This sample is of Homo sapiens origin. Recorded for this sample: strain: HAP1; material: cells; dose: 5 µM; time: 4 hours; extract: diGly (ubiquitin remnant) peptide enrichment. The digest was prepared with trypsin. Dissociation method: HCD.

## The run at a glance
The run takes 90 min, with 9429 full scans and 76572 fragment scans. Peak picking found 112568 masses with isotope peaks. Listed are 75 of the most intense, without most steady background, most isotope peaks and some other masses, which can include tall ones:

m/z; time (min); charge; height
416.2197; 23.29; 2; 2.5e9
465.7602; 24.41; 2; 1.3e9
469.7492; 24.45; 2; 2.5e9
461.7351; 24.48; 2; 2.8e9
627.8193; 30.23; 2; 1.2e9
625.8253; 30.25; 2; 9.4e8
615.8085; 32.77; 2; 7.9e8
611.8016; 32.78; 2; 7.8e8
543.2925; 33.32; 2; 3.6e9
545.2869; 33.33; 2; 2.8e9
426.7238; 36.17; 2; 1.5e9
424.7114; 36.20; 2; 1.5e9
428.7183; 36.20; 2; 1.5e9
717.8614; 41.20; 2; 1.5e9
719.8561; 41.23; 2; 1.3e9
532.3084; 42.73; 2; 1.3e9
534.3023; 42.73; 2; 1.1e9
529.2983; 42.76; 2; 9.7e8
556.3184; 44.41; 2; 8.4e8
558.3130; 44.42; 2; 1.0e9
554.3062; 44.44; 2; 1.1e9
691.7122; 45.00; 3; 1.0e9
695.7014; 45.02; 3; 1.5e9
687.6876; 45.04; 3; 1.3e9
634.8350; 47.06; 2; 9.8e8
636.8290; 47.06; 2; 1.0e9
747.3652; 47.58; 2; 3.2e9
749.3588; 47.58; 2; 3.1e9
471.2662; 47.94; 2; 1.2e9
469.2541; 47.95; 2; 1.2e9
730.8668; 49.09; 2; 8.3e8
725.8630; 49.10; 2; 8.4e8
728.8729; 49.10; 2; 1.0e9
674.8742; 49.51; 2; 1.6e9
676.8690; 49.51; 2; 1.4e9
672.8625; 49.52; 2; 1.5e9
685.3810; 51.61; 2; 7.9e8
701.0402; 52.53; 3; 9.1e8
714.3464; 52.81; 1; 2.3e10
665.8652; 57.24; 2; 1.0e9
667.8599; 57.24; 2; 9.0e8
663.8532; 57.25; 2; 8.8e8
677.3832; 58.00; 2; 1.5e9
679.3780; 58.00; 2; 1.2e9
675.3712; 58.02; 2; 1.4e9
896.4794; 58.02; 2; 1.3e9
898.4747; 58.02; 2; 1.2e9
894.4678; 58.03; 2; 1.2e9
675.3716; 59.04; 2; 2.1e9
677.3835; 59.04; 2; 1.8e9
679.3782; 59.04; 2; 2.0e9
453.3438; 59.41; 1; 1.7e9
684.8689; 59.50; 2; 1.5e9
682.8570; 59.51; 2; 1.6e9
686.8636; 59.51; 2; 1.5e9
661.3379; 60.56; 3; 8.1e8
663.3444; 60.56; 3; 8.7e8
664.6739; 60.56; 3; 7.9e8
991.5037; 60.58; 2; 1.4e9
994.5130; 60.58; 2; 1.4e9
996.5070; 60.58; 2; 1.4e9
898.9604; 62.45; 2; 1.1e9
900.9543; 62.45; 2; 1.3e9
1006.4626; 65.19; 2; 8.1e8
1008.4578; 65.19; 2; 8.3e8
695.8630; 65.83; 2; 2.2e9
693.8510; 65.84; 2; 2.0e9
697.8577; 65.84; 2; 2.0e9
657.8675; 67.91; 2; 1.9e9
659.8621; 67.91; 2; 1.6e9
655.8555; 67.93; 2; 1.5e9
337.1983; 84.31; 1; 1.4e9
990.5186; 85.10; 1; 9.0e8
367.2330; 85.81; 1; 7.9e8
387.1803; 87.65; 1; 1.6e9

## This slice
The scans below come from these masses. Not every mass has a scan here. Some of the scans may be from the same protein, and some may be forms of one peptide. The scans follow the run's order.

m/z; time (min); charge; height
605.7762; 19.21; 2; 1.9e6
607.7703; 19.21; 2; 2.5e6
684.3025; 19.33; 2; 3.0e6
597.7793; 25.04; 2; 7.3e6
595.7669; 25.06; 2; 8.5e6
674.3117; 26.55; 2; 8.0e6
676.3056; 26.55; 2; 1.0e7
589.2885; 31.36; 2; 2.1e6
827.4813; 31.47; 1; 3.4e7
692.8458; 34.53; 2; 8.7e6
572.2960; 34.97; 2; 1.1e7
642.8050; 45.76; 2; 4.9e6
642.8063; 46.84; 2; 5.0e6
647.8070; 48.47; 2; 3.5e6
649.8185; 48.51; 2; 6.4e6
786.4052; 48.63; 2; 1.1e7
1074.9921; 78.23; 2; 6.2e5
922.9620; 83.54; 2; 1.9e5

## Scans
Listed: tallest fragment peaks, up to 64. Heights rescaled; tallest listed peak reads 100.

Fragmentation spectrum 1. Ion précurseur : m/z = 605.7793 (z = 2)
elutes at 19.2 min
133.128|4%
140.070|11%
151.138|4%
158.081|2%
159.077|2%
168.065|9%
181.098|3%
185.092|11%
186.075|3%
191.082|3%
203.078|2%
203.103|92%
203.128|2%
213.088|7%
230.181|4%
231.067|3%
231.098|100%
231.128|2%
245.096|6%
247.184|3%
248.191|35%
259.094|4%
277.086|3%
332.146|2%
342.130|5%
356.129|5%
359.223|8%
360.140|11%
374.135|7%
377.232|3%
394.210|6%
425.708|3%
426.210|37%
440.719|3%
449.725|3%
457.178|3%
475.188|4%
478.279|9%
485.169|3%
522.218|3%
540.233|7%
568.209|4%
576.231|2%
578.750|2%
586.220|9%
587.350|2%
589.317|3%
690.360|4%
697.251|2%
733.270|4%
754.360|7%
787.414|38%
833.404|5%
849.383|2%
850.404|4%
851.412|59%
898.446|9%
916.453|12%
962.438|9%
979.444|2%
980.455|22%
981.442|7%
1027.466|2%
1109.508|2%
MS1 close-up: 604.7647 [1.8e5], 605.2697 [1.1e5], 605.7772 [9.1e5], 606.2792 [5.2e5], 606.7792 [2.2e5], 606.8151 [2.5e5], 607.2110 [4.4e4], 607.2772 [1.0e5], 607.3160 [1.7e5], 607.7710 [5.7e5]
Proposed sequence: TEEPM[+15.9949]ETEPK[+4.0251] (prob. 99%)
Assigned peaks: y1 +K[+4.0251] at 151.138 | y2 +P at 248.191 | y3 +E at 377.232 | y4 +T at 478.279 | y6 +M[+15.9949]E at 754.360 | y7 +P at 851.412 | y7^2+ at 426.210 | y8 +E at 980.455 | b2 +TE at 231.098 | b3 +E at 360.140 | b6 +PM[+15.9949]E at 733.270 | y1-H2O at 133.128 | y2-H2O at 230.181 | y3-H2O at 359.223 | y5-H2O at 589.317 | y6-CH4SO at 690.360 | y7-CH4SO at 787.414 | y7-H2O at 833.404 | y7-CH4SO^2+ at 394.210 | y8-CH4SO at 916.453 | y8-H2O at 962.438 | b2-H2O at 213.088 | b3-H2O at 342.130 | b5-CH4SO at 540.233 | b5-H2O at 586.220 | a2 at 203.103 | a3 at 332.146 | int(PM[+15.9949]) at 245.096 | int(EE) at 259.094 | int(M[+15.9949]E) at 277.086 | int(PM[+15.9949]ET) at 475.188

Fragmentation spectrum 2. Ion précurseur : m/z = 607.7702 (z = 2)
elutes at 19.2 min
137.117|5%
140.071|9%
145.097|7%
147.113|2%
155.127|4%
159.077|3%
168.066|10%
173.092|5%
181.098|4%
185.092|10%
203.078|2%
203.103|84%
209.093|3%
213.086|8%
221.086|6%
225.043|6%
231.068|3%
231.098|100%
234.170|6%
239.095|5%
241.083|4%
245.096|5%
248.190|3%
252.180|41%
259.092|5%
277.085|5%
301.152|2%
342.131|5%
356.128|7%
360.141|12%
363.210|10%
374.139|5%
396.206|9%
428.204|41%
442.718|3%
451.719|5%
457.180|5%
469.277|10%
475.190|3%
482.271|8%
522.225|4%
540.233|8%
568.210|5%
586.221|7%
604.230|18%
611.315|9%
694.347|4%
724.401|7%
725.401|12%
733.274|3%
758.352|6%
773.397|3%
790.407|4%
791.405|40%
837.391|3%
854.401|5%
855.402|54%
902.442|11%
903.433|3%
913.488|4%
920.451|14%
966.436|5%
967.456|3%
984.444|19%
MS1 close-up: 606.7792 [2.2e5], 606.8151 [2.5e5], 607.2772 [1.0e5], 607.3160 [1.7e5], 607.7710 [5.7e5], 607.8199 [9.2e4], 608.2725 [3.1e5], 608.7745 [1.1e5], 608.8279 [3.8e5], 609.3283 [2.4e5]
Compared with scan 1, this peptide measures about 3.98 Da heavier. Recurring here: scan 1's b2, b3 and b6. Shifted by that mass, divided by the ion's charge: scan 1's y2 to 252.180, y4 to 482.271, y6 to 758.352, y7 to 855.402, y7^2+ to 428.204.
Proposed sequence: TEEPM[+15.9949]ETEPK[+8.0142] (prob. 99%)
Assigned peaks: y1 +K[+8.0142] at 155.127 | y2 +P at 252.180 | y4 +TE at 482.271 | y5 +E at 611.315 | y6 +M[+15.9949] at 758.352 | y7 +P at 855.402 | y7^2+ at 428.204 | y8 +E at 984.444 | b2 +TE at 231.098 | b3 +E at 360.141 | b5 +PM[+15.9949] at 604.230 | b6 +E at 733.274 | y1-H2O at 137.117 | y2-H2O at 234.170 | y3-H2O at 363.210 | y6-CH4SO at 694.347 | y7-CH4SO at 791.405 | y7-H2O at 837.391 | y7-CH4SO^2+ at 396.206 | y8-CH4SO at 920.451 | y8-H2O at 966.436 | b2-H2O at 213.086 | b3-H2O at 342.131 | b5-CH4SO at 540.233 | b5-H2O at 586.221 | a2 at 203.103 | int(EE-H2O) at 241.083 | int(PM[+15.9949]) at 245.096 | int(EE) at 259.092 | int(M[+15.9949]E) at 277.085 | int(EPM[+15.9949]-H2O) at 356.128 | int(EPM[+15.9949]) at 374.139 | int(PM[+15.9949]ET) at 475.190

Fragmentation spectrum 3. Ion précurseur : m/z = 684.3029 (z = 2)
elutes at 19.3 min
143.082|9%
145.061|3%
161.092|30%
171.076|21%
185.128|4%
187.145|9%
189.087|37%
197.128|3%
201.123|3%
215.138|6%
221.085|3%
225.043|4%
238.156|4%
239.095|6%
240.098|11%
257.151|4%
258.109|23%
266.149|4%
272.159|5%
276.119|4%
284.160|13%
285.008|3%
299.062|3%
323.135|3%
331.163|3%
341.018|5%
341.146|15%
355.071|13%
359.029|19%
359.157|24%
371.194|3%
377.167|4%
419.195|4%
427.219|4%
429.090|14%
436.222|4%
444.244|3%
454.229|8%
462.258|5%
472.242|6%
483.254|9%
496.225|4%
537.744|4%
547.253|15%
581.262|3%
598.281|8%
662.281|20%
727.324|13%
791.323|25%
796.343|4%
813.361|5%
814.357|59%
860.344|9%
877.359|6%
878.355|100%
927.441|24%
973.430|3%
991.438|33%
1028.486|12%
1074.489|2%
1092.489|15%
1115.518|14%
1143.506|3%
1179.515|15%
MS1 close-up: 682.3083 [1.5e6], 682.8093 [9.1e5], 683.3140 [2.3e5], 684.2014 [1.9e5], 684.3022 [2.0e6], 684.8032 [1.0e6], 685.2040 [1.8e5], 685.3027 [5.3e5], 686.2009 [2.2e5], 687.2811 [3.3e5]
Proposed sequence: TSSTLSEDQM[+15.9949]SR[+10.0083] (prob. 99%)
Assigned peaks: y1 +R[+10.0083] at 185.128 | y2 +S at 272.159 | y3 +M[+15.9949] at 419.195 | y4 +Q at 547.253 | y5 +D at 662.281 | y6 +E at 791.323 | y7 +S at 878.355 | y8 +L at 991.438 | y8^2+ at 496.225 | y9 +T at 1092.489 | y10 +S at 1179.515 | b2 +TS at 189.087 | b3 +S at 276.119 | b4 +T at 377.167 | y4-CH4SO at 483.254 | y5-CH4SO at 598.281 | y6-CH4SO at 727.324 | y7-CH4SO at 814.357 | y7-H2O at 860.344 | y8-CH4SO at 927.441 | y8-H2O at 973.430 | y9-CH4SO at 1028.486 | y9-H2O^2+ at 537.744 | y10-CH4SO at 1115.518 | y10-H2O^2+ at 581.262 | b2-H2O at 171.076 | b3-H2O at 258.109 | b4-H2O at 359.157 | b5-H2O at 472.242 | a2 at 161.092 | int(TL-CO) at 187.145 | int(TL-H2O) at 197.128 | int(LS) at 201.123 | int(TL) at 215.138

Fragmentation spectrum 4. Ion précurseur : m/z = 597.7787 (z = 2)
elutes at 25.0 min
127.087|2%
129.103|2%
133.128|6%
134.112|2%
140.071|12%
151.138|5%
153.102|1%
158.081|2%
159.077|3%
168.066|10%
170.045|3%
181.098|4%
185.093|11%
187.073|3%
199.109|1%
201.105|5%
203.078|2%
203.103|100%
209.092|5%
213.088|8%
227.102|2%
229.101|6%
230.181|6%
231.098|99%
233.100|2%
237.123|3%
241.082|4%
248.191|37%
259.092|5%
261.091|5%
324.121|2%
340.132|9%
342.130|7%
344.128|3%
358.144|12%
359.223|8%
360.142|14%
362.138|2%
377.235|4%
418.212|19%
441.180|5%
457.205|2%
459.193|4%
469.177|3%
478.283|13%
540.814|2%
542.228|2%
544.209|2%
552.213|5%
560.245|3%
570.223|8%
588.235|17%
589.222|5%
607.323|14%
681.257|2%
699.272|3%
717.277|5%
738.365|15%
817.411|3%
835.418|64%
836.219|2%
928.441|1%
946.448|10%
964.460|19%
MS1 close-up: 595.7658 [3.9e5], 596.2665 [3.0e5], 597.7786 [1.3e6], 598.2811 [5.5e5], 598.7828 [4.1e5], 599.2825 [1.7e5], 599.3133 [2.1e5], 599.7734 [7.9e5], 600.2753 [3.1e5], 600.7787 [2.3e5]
Compared with scan 1, this peptide measures about 16.00 Da lighter. The peaks in common include scan 1's b2, b3, y1, y2, y3 and y4. Shifted by that mass, divided by the ion's charge: that scan's b6 to 717.277, y6 to 738.365, y7 to 835.418, y7^2+ to 418.212, y8 to 964.460.
Proposed sequence: TEEPMETEPK[+4.0251] (prob. 99%)
Assigned peaks: y1 +K[+4.0251] at 151.138 | y2 +P at 248.191 | y3 +E at 377.235 | y4 +T at 478.283 | y5 +E at 607.323 | y6 +M at 738.365 | y7 +P at 835.418 | y7^2+ at 418.212 | y8 +E at 964.460 | b2 +TE at 231.098 | b3 +E at 360.142 | b5 +PM at 588.235 | b6 +E at 717.277 | y1-H2O at 133.128 | y1-NH3 at 134.112 | y2-H2O at 230.181 | y3-H2O at 359.223 | y7-H2O at 817.411 | y8-H2O at 946.448 | b2-H2O at 213.088 | b3-H2O at 342.130 | b5-H2O at 570.223 | b6-H2O at 699.272 | a2 at 203.103 | int(EP-CO) at 199.109 | int(PM-CO) at 201.105 | int(EP-H2O) at 209.092 | int(EP) at 227.102 | int(PM) at 229.101 | int(EE-H2O) at 241.082 | int(EE) at 259.092 | int(ME) at 261.091 | int(EPM-H2O) at 340.132 | int(MET-H2O) at 344.128 | int(EPM) at 358.144 | int(MET) at 362.138 | int(PMET) at 459.193

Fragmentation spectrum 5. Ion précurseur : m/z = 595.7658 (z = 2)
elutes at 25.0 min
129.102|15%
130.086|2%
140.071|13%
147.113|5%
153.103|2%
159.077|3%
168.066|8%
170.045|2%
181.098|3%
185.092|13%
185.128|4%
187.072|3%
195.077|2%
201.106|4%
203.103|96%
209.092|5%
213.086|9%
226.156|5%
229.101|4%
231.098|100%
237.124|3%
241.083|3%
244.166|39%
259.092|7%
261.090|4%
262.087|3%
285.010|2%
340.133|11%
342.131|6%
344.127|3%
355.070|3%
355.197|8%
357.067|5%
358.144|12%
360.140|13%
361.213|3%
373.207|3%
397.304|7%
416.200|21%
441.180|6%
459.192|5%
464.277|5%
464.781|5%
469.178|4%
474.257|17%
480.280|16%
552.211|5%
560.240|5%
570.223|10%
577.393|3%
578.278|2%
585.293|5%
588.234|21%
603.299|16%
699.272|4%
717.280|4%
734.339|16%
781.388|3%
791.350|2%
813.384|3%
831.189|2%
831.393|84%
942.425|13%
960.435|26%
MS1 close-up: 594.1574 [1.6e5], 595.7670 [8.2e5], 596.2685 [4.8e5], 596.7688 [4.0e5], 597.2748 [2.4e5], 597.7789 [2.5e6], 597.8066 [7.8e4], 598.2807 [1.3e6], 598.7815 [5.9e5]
Compared with scan 4, this peptide measures about 4.03 Da lighter. The peaks in common include that scan's b2, b3, b5 and b6. Moved by the same mass: scan 4's y1 to 147.113, y2 to 244.166, y3 to 373.207, y4 to 474.257, y5 to 603.299.
Proposed sequence: TEEPMETEPK (prob. 99%)
Assigned peaks: y1 +K at 147.113 | y2 +P at 244.166 | y3 +E at 373.207 | y4 +T at 474.257 | y5 +E at 603.299 | y6 +M at 734.339 | y7 +P at 831.393 | y7^2+ at 416.200 | y8 +E at 960.435 | b2 +TE at 231.098 | b3 +E at 360.140 | b5 +PM at 588.234 | b6 +E at 717.280 | y1-H2O at 129.102 | y1-NH3 at 130.086 | y2-H2O at 226.156 | y3-H2O at 355.197 | y5-H2O at 585.293 | y7-H2O at 813.384 | y8-H2O at 942.425 | b2-H2O at 213.086 | b3-H2O at 342.131 | b5-H2O at 570.223 | b6-H2O at 699.272 | a2 at 203.103 | a5 at 560.240 | int(PM-CO) at 201.106 | int(PM) at 229.101 | int(EE-H2O) at 241.083 | int(EE) at 259.092 | int(ME) at 261.090 | int(EPM-H2O) at 340.133 | int(EPM) at 358.144 | int(PMET) at 459.192

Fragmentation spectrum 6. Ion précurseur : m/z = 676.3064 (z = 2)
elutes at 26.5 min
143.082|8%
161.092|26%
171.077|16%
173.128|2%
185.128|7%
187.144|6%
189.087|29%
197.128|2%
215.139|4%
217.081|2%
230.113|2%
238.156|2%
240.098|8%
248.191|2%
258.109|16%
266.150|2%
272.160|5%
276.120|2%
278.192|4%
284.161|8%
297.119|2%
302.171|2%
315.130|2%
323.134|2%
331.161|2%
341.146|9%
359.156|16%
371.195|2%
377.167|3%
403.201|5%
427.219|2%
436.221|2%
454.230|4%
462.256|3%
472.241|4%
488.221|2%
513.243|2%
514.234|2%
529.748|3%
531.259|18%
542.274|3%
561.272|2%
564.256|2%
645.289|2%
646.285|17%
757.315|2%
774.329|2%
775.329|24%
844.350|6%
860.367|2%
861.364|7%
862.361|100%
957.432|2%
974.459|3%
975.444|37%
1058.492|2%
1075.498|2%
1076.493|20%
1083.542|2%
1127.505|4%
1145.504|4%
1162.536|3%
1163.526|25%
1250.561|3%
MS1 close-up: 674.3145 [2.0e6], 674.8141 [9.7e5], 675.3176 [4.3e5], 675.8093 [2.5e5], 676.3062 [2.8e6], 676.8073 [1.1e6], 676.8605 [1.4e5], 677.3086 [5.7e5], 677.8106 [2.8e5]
Compared with scan 3, this peptide measures about 15.99 Da lighter. Recurring here: that scan's b2, b3, b4, y1 and y2. Shifted by that mass: that scan's y3 to 403.201, y4 to 531.259, y5 to 646.285, y6 to 775.329, y7 to 862.361.
Proposed sequence: TSSTLSEDQMSR[+10.0083] (prob. 99%)
Assigned peaks: y1 +R[+10.0083] at 185.128 | y2 +S at 272.160 | y3 +M at 403.201 | y4 +Q at 531.259 | y5 +D at 646.285 | y6 +E at 775.329 | y7 +S at 862.361 | y8 +L at 975.444 | y8^2+ at 488.221 | y9 +T at 1076.493 | y10 +S at 1163.526 | y11 +S at 1250.561 | b2 +TS at 189.087 | b3 +S at 276.120 | b4 +T at 377.167 | y4-NH3 at 514.234 | y6-H2O at 757.315 | y7-H2O at 844.350 | y8-H2O at 957.432 | y9-H2O at 1058.492 | y9-H2O^2+ at 529.748 | y10-H2O at 1145.504 | b2-H2O at 171.077 | b3-H2O at 258.109 | b4-H2O at 359.156 | b5-H2O at 472.241 | a2 at 161.092 | int(TL-CO) at 187.144 | int(TL-H2O) at 197.128 | int(TL) at 215.139 | int(SE) at 217.081 | int(STL-H2O) at 284.161 | int(STL) at 302.171

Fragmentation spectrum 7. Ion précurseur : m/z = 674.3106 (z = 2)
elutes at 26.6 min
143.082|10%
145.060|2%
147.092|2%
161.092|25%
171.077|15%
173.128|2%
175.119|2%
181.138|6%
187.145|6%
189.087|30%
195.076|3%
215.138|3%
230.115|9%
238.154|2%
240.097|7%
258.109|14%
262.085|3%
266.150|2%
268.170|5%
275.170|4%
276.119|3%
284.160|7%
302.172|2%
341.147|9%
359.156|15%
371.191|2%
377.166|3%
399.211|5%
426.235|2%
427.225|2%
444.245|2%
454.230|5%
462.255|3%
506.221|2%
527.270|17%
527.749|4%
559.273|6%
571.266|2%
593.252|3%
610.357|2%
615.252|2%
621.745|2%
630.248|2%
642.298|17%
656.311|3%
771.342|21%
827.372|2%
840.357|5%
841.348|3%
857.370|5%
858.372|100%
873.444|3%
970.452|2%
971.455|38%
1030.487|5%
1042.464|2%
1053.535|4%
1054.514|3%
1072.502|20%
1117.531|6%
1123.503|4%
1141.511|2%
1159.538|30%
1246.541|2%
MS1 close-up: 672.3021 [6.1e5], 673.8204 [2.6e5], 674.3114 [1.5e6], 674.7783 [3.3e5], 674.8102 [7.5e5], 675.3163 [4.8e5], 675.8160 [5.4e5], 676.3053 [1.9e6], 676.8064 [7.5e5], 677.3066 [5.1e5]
Relative to scan 6, the neutral mass is about 3.99 Da lighter. Recurring here: scan 6's b2, b3 and b4. Shifted by that mass: that scan's y1 to 181.138, y2 to 268.170, y3 to 399.211, y4 to 527.270, y5 to 642.298.
Proposed sequence: TSSTLSEDQMSR[+6.0201] (prob. 99%)
Assigned peaks: y1 +R[+6.0201] at 181.138 | y2 +S at 268.170 | y3 +M at 399.211 | y4 +Q at 527.270 | y5 +D at 642.298 | y6 +E at 771.342 | y7 +S at 858.372 | y8 +L at 971.455 | y9 +T at 1072.502 | y10 +S at 1159.538 | b2 +TS at 189.087 | b3 +S at 276.119 | b4 +T at 377.166 | y7-H2O at 840.357 | y7-NH3 at 841.348 | y9-H2O^2+ at 527.749 | y10-H2O^2+ at 571.266 | b2-H2O at 171.077 | b3-H2O at 258.109 | b4-H2O at 359.156 | b6-H2O at 559.273 | a2 at 161.092 | int(TL-CO) at 187.145 | int(TL) at 215.138 | int(STL-H2O) at 284.160 | int(STL) at 302.172

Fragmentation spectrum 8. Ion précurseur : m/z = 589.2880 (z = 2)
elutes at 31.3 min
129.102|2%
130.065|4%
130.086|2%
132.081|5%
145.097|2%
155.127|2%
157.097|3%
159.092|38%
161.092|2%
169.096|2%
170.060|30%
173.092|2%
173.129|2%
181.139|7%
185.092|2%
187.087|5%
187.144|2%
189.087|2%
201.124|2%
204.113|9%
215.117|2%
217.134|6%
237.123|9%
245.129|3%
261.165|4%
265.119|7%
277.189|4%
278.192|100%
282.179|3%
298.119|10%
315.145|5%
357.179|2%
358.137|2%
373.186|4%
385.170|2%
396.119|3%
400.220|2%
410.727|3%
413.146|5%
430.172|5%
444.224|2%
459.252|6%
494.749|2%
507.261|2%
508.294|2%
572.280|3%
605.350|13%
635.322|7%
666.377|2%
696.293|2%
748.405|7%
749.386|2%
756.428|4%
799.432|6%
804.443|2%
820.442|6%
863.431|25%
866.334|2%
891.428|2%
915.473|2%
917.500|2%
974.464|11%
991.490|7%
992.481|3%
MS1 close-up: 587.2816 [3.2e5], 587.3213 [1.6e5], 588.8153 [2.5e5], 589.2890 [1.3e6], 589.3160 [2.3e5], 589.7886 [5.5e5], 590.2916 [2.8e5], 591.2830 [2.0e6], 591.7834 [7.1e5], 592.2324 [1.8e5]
Proposed sequence: WQDIQNDPR[+6.0201] (prob. 99%)
Assigned peaks: y1 +R[+6.0201] at 181.139 | y2 +P at 278.192 | y4 +ND at 507.261 | y5 +Q at 635.322 | y6 +I at 748.405 | y7 +D at 863.431 | y8 +Q at 991.490 | b2 +WQ at 315.145 | b3 +D at 430.172 | y2-NH3 at 261.165 | y4-H2O^2+ at 245.129 | y8-NH3 at 974.464 | b2-NH3 at 298.119 | b3-NH3 at 413.146 | int(QDI) at 357.179 | int(QND) at 358.137 | imm. W at 159.092

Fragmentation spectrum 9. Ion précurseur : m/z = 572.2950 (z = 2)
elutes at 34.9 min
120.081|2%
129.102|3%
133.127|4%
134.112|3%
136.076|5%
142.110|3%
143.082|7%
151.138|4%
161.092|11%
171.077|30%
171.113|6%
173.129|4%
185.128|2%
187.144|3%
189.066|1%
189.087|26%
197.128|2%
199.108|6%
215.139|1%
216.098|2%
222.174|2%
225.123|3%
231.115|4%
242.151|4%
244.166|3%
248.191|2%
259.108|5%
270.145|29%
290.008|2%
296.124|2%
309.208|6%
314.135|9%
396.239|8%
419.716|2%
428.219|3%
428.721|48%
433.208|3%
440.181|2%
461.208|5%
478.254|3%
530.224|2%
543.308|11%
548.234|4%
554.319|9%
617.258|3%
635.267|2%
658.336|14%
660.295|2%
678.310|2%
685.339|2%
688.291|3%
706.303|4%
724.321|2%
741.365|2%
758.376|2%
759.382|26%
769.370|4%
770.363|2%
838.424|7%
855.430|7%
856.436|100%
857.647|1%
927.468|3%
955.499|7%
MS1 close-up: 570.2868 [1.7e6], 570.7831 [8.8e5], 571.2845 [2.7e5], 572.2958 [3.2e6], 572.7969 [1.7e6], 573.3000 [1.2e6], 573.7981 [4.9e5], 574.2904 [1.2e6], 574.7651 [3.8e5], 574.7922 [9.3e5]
Proposed sequence: STVPTDFSSAK[+4.0251] (prob. 99%)
Assigned peaks: y1 +K[+4.0251] at 151.138 | y2 +A at 222.174 | y3 +S at 309.208 | y4 +S at 396.239 | y5 +F at 543.308 | y6 +D at 658.336 | y7 +T at 759.382 | y8 +P at 856.436 | y8^2+ at 428.721 | y9 +V at 955.499 | y9^2+ at 478.254 | b2 +ST at 189.087 | y1-H2O at 133.127 | y1-NH3 at 134.112 | y7-H2O at 741.365 | y8-H2O at 838.424 | y8-H2O^2+ at 419.716 | b2-H2O at 171.077 | b3-H2O at 270.145 | a2 at 161.092 | int(PT-CO) at 171.113 | int(VP) at 197.128 | int(PT) at 199.108 | int(PTD-H2O) at 296.124 | int(PTD) at 314.135 | int(PTDFS) at 548.234 | int(PTDFSS) at 635.267 | imm. F at 120.081

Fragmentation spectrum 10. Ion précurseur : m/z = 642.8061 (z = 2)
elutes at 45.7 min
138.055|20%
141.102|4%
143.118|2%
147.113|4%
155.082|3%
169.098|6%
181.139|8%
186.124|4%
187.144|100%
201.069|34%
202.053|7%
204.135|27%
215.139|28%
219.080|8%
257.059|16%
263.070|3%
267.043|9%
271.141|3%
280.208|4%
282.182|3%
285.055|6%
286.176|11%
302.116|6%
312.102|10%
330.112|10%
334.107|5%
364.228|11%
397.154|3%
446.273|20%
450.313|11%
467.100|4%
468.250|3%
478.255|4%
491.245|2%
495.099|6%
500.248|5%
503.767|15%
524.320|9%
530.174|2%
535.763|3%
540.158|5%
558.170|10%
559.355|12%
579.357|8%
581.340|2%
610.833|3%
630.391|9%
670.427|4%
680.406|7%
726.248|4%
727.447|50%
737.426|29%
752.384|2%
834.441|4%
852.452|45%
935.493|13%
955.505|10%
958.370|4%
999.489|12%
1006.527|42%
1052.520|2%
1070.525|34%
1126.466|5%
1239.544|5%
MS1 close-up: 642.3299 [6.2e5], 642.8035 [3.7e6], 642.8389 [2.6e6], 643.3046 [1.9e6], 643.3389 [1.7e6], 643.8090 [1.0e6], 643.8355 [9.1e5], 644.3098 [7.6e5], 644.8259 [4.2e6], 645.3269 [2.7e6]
Proposed sequence: C[+125.0477]TC[+125.0477]PALK[+114.0429]GK (prob. 90%)
Assigned peaks: y1 +K at 147.113 | y2 +G at 204.135 | y3 +K[+114.0429] at 446.273 | y4 +L at 559.355 | y5 +A at 630.391 | y6 +P at 727.447 | y6^2+ at 364.228 | y7 +C[+125.0477] at 955.505 | y7^2+ at 478.255 | b2 +C[+125.0477]T at 330.112 | b3 +C[+125.0477] at 558.170 | y2-H2O at 186.124 | b2-H2O at 312.102 | b3-H2O at 540.158 | a1 at 201.069 | a2 at 302.116 | a3 at 530.174 | int(PAL) at 282.182 | int(C[+125.0477]PA) at 397.154 | int(PALK[+114.0429]) at 524.320 | int(PALK[+114.0429]G) at 581.340

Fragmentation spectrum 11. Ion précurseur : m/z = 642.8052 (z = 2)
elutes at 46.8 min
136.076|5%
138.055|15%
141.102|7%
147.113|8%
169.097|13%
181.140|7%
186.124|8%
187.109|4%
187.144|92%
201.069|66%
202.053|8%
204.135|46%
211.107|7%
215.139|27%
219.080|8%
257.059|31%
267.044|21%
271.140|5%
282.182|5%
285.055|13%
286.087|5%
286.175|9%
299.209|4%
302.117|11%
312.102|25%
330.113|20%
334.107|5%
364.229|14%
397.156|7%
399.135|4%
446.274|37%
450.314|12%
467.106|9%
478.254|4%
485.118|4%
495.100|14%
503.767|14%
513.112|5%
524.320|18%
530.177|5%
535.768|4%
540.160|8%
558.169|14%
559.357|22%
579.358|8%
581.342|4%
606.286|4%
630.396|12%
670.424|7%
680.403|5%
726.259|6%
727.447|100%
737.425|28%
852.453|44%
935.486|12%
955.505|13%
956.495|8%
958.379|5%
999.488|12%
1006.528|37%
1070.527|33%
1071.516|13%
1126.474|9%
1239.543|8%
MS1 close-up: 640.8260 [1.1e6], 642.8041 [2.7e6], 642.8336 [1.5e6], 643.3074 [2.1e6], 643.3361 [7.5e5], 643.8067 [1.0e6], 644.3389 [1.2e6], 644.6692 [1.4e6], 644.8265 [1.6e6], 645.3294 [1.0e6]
The same precursor as scan 10. Recurring here: that scan's y2, y3, y4, y5, y6, y6^2+, y7 and y7^2+.
Proposed sequence: C[+125.0477]TC[+125.0477]PALK[+114.0429]GK (prob. 90%)
Assigned peaks: y1 +K at 147.113 | y2 +G at 204.135 | y3 +K[+114.0429] at 446.274 | y4 +L at 559.357 | y5 +A at 630.396 | y6 +P at 727.447 | y6^2+ at 364.229 | y7 +C[+125.0477] at 955.505 | y7^2+ at 478.254 | b2 +C[+125.0477]T at 330.113 | b3 +C[+125.0477] at 558.169 | b5 +PA at 726.259 | y2-H2O at 186.124 | y2-NH3 at 187.109 | b2-H2O at 312.102 | b3-H2O at 540.160 | a1 at 201.069 | a2 at 302.117 | a3 at 530.177 | int(PA-CO) at 141.102 | int(PA) at 169.097 | int(PAL) at 282.182 | int(C[+125.0477]PA) at 397.156 | int(PALK[+114.0429]) at 524.320 | int(PALK[+114.0429]G) at 581.342

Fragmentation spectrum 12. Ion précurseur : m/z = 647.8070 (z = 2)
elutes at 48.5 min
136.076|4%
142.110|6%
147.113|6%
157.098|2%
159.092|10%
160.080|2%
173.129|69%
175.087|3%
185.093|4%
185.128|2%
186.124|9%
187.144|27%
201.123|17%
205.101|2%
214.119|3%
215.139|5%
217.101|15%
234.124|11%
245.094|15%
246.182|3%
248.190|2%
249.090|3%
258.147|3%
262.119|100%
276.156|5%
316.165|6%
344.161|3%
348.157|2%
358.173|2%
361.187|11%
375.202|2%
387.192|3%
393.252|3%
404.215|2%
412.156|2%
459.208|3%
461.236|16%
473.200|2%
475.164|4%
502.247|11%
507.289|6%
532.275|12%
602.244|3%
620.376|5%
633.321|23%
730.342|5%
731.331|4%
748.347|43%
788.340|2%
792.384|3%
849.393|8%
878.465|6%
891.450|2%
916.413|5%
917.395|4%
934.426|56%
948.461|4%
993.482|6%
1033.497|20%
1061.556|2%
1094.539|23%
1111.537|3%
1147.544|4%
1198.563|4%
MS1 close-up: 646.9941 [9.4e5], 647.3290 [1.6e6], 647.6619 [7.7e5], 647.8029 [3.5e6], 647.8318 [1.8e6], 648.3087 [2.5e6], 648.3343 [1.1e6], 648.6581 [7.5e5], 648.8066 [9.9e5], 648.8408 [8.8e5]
Proposed sequence: FNVWDTAGQEK (prob. 99%)
Assigned peaks: y1 +K at 147.113 | y2 +E at 276.156 | y3 +Q at 404.215 | y4 +G at 461.236 | y5 +A at 532.275 | y6 +T at 633.321 | y7 +D at 748.347 | y8 +W at 934.426 | y9 +V at 1033.497 | y10 +N at 1147.544 | b2 +FN at 262.119 | b3 +V at 361.187 | y2-H2O at 258.147 | y3-NH3 at 387.192 | y7-H2O at 730.342 | y8-H2O at 916.413 | y8-NH3 at 917.395 | y8-NH3^2+ at 459.208 | b2-NH3 at 245.094 | b3-NH3 at 344.161 | a2 at 234.124 | int(NV-CO) at 186.124 | int(NV) at 214.119 | int(TAGQ) at 358.173 | imm. W at 159.092
Apparently also in the isolation window: TVTDEEINFVK (2+), giving b2 at 201.123 | y2 at 246.182 | y3 at 393.252 | y4 at 507.289 | y5 at 620.376 | y7 at 878.465 | y9 at 1094.539

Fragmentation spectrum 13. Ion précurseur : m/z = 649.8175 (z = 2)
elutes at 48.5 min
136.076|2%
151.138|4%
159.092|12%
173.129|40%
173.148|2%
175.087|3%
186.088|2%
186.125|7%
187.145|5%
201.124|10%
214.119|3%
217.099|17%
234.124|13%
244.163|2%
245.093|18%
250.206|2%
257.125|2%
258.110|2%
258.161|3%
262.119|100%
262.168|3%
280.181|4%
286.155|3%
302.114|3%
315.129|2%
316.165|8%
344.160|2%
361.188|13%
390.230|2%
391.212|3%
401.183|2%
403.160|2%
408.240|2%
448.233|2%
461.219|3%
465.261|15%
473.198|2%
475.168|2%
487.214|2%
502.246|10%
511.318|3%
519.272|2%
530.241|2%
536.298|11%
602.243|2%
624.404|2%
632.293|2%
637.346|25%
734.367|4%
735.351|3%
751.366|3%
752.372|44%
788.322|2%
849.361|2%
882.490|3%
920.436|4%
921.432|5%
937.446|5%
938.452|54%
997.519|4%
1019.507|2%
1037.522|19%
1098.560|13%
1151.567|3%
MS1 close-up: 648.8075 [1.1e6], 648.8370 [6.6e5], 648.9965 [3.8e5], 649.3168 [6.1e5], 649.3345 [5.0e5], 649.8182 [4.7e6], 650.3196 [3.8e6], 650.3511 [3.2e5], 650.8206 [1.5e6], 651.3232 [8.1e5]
Compared with scan 12, the neutral mass is about 4.02 Da heavier. Recurring here: scan 12's b2 and b3. Moved by the same mass: scan 12's y1 to 151.138, y2 to 280.181, y3 to 408.240, y4 to 465.261, y5 to 536.298.
Proposed sequence: FNVWDTAGQEK[+4.0251] (prob. 99%)
Assigned peaks: y1 +K[+4.0251] at 151.138 | y2 +E at 280.181 | y3 +Q at 408.240 | y4 +G at 465.261 | y5 +A at 536.298 | y6 +T at 637.346 | y7 +D at 752.372 | y8 +W at 938.452 | y9 +V at 1037.522 | y10 +N at 1151.567 | b2 +FN at 262.119 | b3 +V at 361.188 | y2-H2O at 262.168 | y3-H2O at 390.230 | y3-NH3 at 391.212 | y4-NH3 at 448.233 | y7-H2O at 734.367 | y7-NH3 at 735.351 | y8-H2O at 920.436 | y8-NH3 at 921.432 | y8-NH3^2+ at 461.219 | y9-H2O at 1019.507 | b2-NH3 at 245.093 | b3-NH3 at 344.160 | b4-NH3 at 530.241 | a2 at 234.124 | int(GQ) at 186.088 | int(NV-CO) at 186.125 | int(NV) at 214.119 | int(AGQ) at 257.125 | int(QE) at 258.110 | int(VW-CO) at 258.161 | int(VW) at 286.155 | int(WD) at 302.114 | int(GQE) at 315.129 | int(VWD) at 401.183 | int(WDT) at 403.160 | imm. W at 159.092

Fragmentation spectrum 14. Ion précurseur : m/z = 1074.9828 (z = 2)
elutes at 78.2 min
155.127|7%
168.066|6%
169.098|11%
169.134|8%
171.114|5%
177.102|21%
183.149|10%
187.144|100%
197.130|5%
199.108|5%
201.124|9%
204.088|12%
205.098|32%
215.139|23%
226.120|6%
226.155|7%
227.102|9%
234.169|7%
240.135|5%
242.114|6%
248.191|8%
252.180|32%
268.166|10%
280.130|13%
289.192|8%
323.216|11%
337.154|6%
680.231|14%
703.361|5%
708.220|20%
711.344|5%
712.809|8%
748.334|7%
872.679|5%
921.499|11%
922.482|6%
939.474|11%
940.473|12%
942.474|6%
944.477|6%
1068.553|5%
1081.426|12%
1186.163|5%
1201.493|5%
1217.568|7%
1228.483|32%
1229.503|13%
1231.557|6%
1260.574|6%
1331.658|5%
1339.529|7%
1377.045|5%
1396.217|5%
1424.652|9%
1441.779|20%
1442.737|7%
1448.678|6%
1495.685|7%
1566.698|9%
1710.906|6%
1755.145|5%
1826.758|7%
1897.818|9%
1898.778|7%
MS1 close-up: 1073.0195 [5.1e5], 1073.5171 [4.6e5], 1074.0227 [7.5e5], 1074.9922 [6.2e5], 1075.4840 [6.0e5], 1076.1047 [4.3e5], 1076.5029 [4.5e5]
Proposed sequence: C[+125.0477]C[+125.0477]NHPYLFPVAAMEAPK[+8.0142] (prob. 75%)
Assigned peaks: y1 +K[+8.0142] at 155.127 | y2 +P at 252.180 | y3 +A at 323.216 | y9 at 921.499 | y10 +F at 1068.553 | y13 +PYL at 1441.779 | b4 at 708.220 | b7 +PYL at 1081.426 | b8 +F at 1228.483 | b10^2+ +PV at 712.809 | b11^2+ +A at 748.334 | b12 +A at 1566.698 | b14 +ME at 1826.758 | b15 +A at 1897.818 | y2-H2O at 234.169 | a4 at 680.231 | int(PVA) at 268.166

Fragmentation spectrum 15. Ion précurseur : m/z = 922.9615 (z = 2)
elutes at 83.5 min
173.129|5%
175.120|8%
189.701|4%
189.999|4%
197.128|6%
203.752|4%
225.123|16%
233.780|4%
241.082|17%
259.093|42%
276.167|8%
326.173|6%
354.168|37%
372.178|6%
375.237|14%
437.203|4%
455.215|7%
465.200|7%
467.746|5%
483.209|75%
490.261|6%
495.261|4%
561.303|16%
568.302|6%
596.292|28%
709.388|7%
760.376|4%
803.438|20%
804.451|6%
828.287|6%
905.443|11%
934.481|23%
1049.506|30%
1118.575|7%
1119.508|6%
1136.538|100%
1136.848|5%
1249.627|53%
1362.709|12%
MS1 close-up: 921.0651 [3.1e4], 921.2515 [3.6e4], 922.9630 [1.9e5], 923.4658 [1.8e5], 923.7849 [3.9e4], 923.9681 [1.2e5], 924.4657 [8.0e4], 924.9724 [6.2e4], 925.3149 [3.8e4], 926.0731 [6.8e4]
Proposed sequence: [-17.0265]-QLEELLSDMK[+114.0429]ADVTR (prob. 99%)
Assigned peaks: y1 +R at 175.120 | y2 +T at 276.167 | y3 +V at 375.237 | y4 +D at 490.261 | y5 +A at 561.303 | y6 +K[+114.0429] at 803.438 | y7 +M at 934.481 | y7^2+ at 467.746 | y8 +D at 1049.506 | y9 +S at 1136.538 | y10 +L at 1249.627 | y11 +L at 1362.709 | b2 +[-17.0265]-QL at 225.123 | b3 +E at 354.168 | b4 +E at 483.209 | b5 +L at 596.292 | b6 +L at 709.388 | y9-NH3 at 1119.508 | b4-H2O at 465.200 | a2 at 197.128 | a3 at 326.173 | a4 at 455.215 | a5 at 568.302 | int(EE-H2O) at 241.082 | int(EE) at 259.093 | int(LEE) at 372.178

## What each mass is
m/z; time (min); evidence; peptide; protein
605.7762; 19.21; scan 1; TEEPM[+15.9949]ETEPK[+4.0251]; CHD4
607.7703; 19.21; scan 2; TEEPM[+15.9949]ETEPK[+8.0142]; CHD4
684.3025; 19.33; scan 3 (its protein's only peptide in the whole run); TSSTLSEDQM[+15.9949]SR[+10.0083]; PIK3C3 (rests on one peptide)
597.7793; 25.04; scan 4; TEEPMETEPK[+4.0251]; CHD4
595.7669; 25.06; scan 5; TEEPMETEPK; CHD4
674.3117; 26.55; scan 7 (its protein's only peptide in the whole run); TSSTLSEDQMSR[+6.0201]; PIK3C3 (rests on one peptide)
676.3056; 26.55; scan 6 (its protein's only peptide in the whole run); TSSTLSEDQMSR[+10.0083]; PIK3C3 (rests on one peptide)
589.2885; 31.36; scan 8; WQDIQNDPR[+6.0201]; CHD4 (or a close relative)
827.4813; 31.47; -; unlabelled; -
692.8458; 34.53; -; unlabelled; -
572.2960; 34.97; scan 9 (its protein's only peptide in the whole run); STVPTDFSSAK[+4.0251]; CD47 (rests on one peptide)
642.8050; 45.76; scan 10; C[+125.0477]TC[+125.0477]PALK[+114.0429]GK; CHD4
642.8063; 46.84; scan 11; C[+125.0477]TC[+125.0477]PALK[+114.0429]GK; CHD4
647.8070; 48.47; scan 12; FNVWDTAGQEK; RAN
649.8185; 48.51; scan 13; FNVWDTAGQEK[+4.0251]; RAN
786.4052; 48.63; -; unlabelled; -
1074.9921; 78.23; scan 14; C[+125.0477]C[+125.0477]NHPYLFPVAAMEAPK[+8.0142] (uncertain); CHD4, if the peptide is right
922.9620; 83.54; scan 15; [-17.0265]-QLEELLSDMK[+114.0429]ADVTR; CHD4 (or a close relative)

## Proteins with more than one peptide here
- Scans 1, 2, 4, 5, 8, 10, 11 and 15: 4 peptides of Chromodomain-helicase-DNA-binding protein 4 (CHD4, Q14839). These scans cover residues 493-501, 1627-1636, 1749-1757 and 1856-1870 of its 1912 residues. 2 of the peptides could also come from a close relative. Scan 14 may belong here too.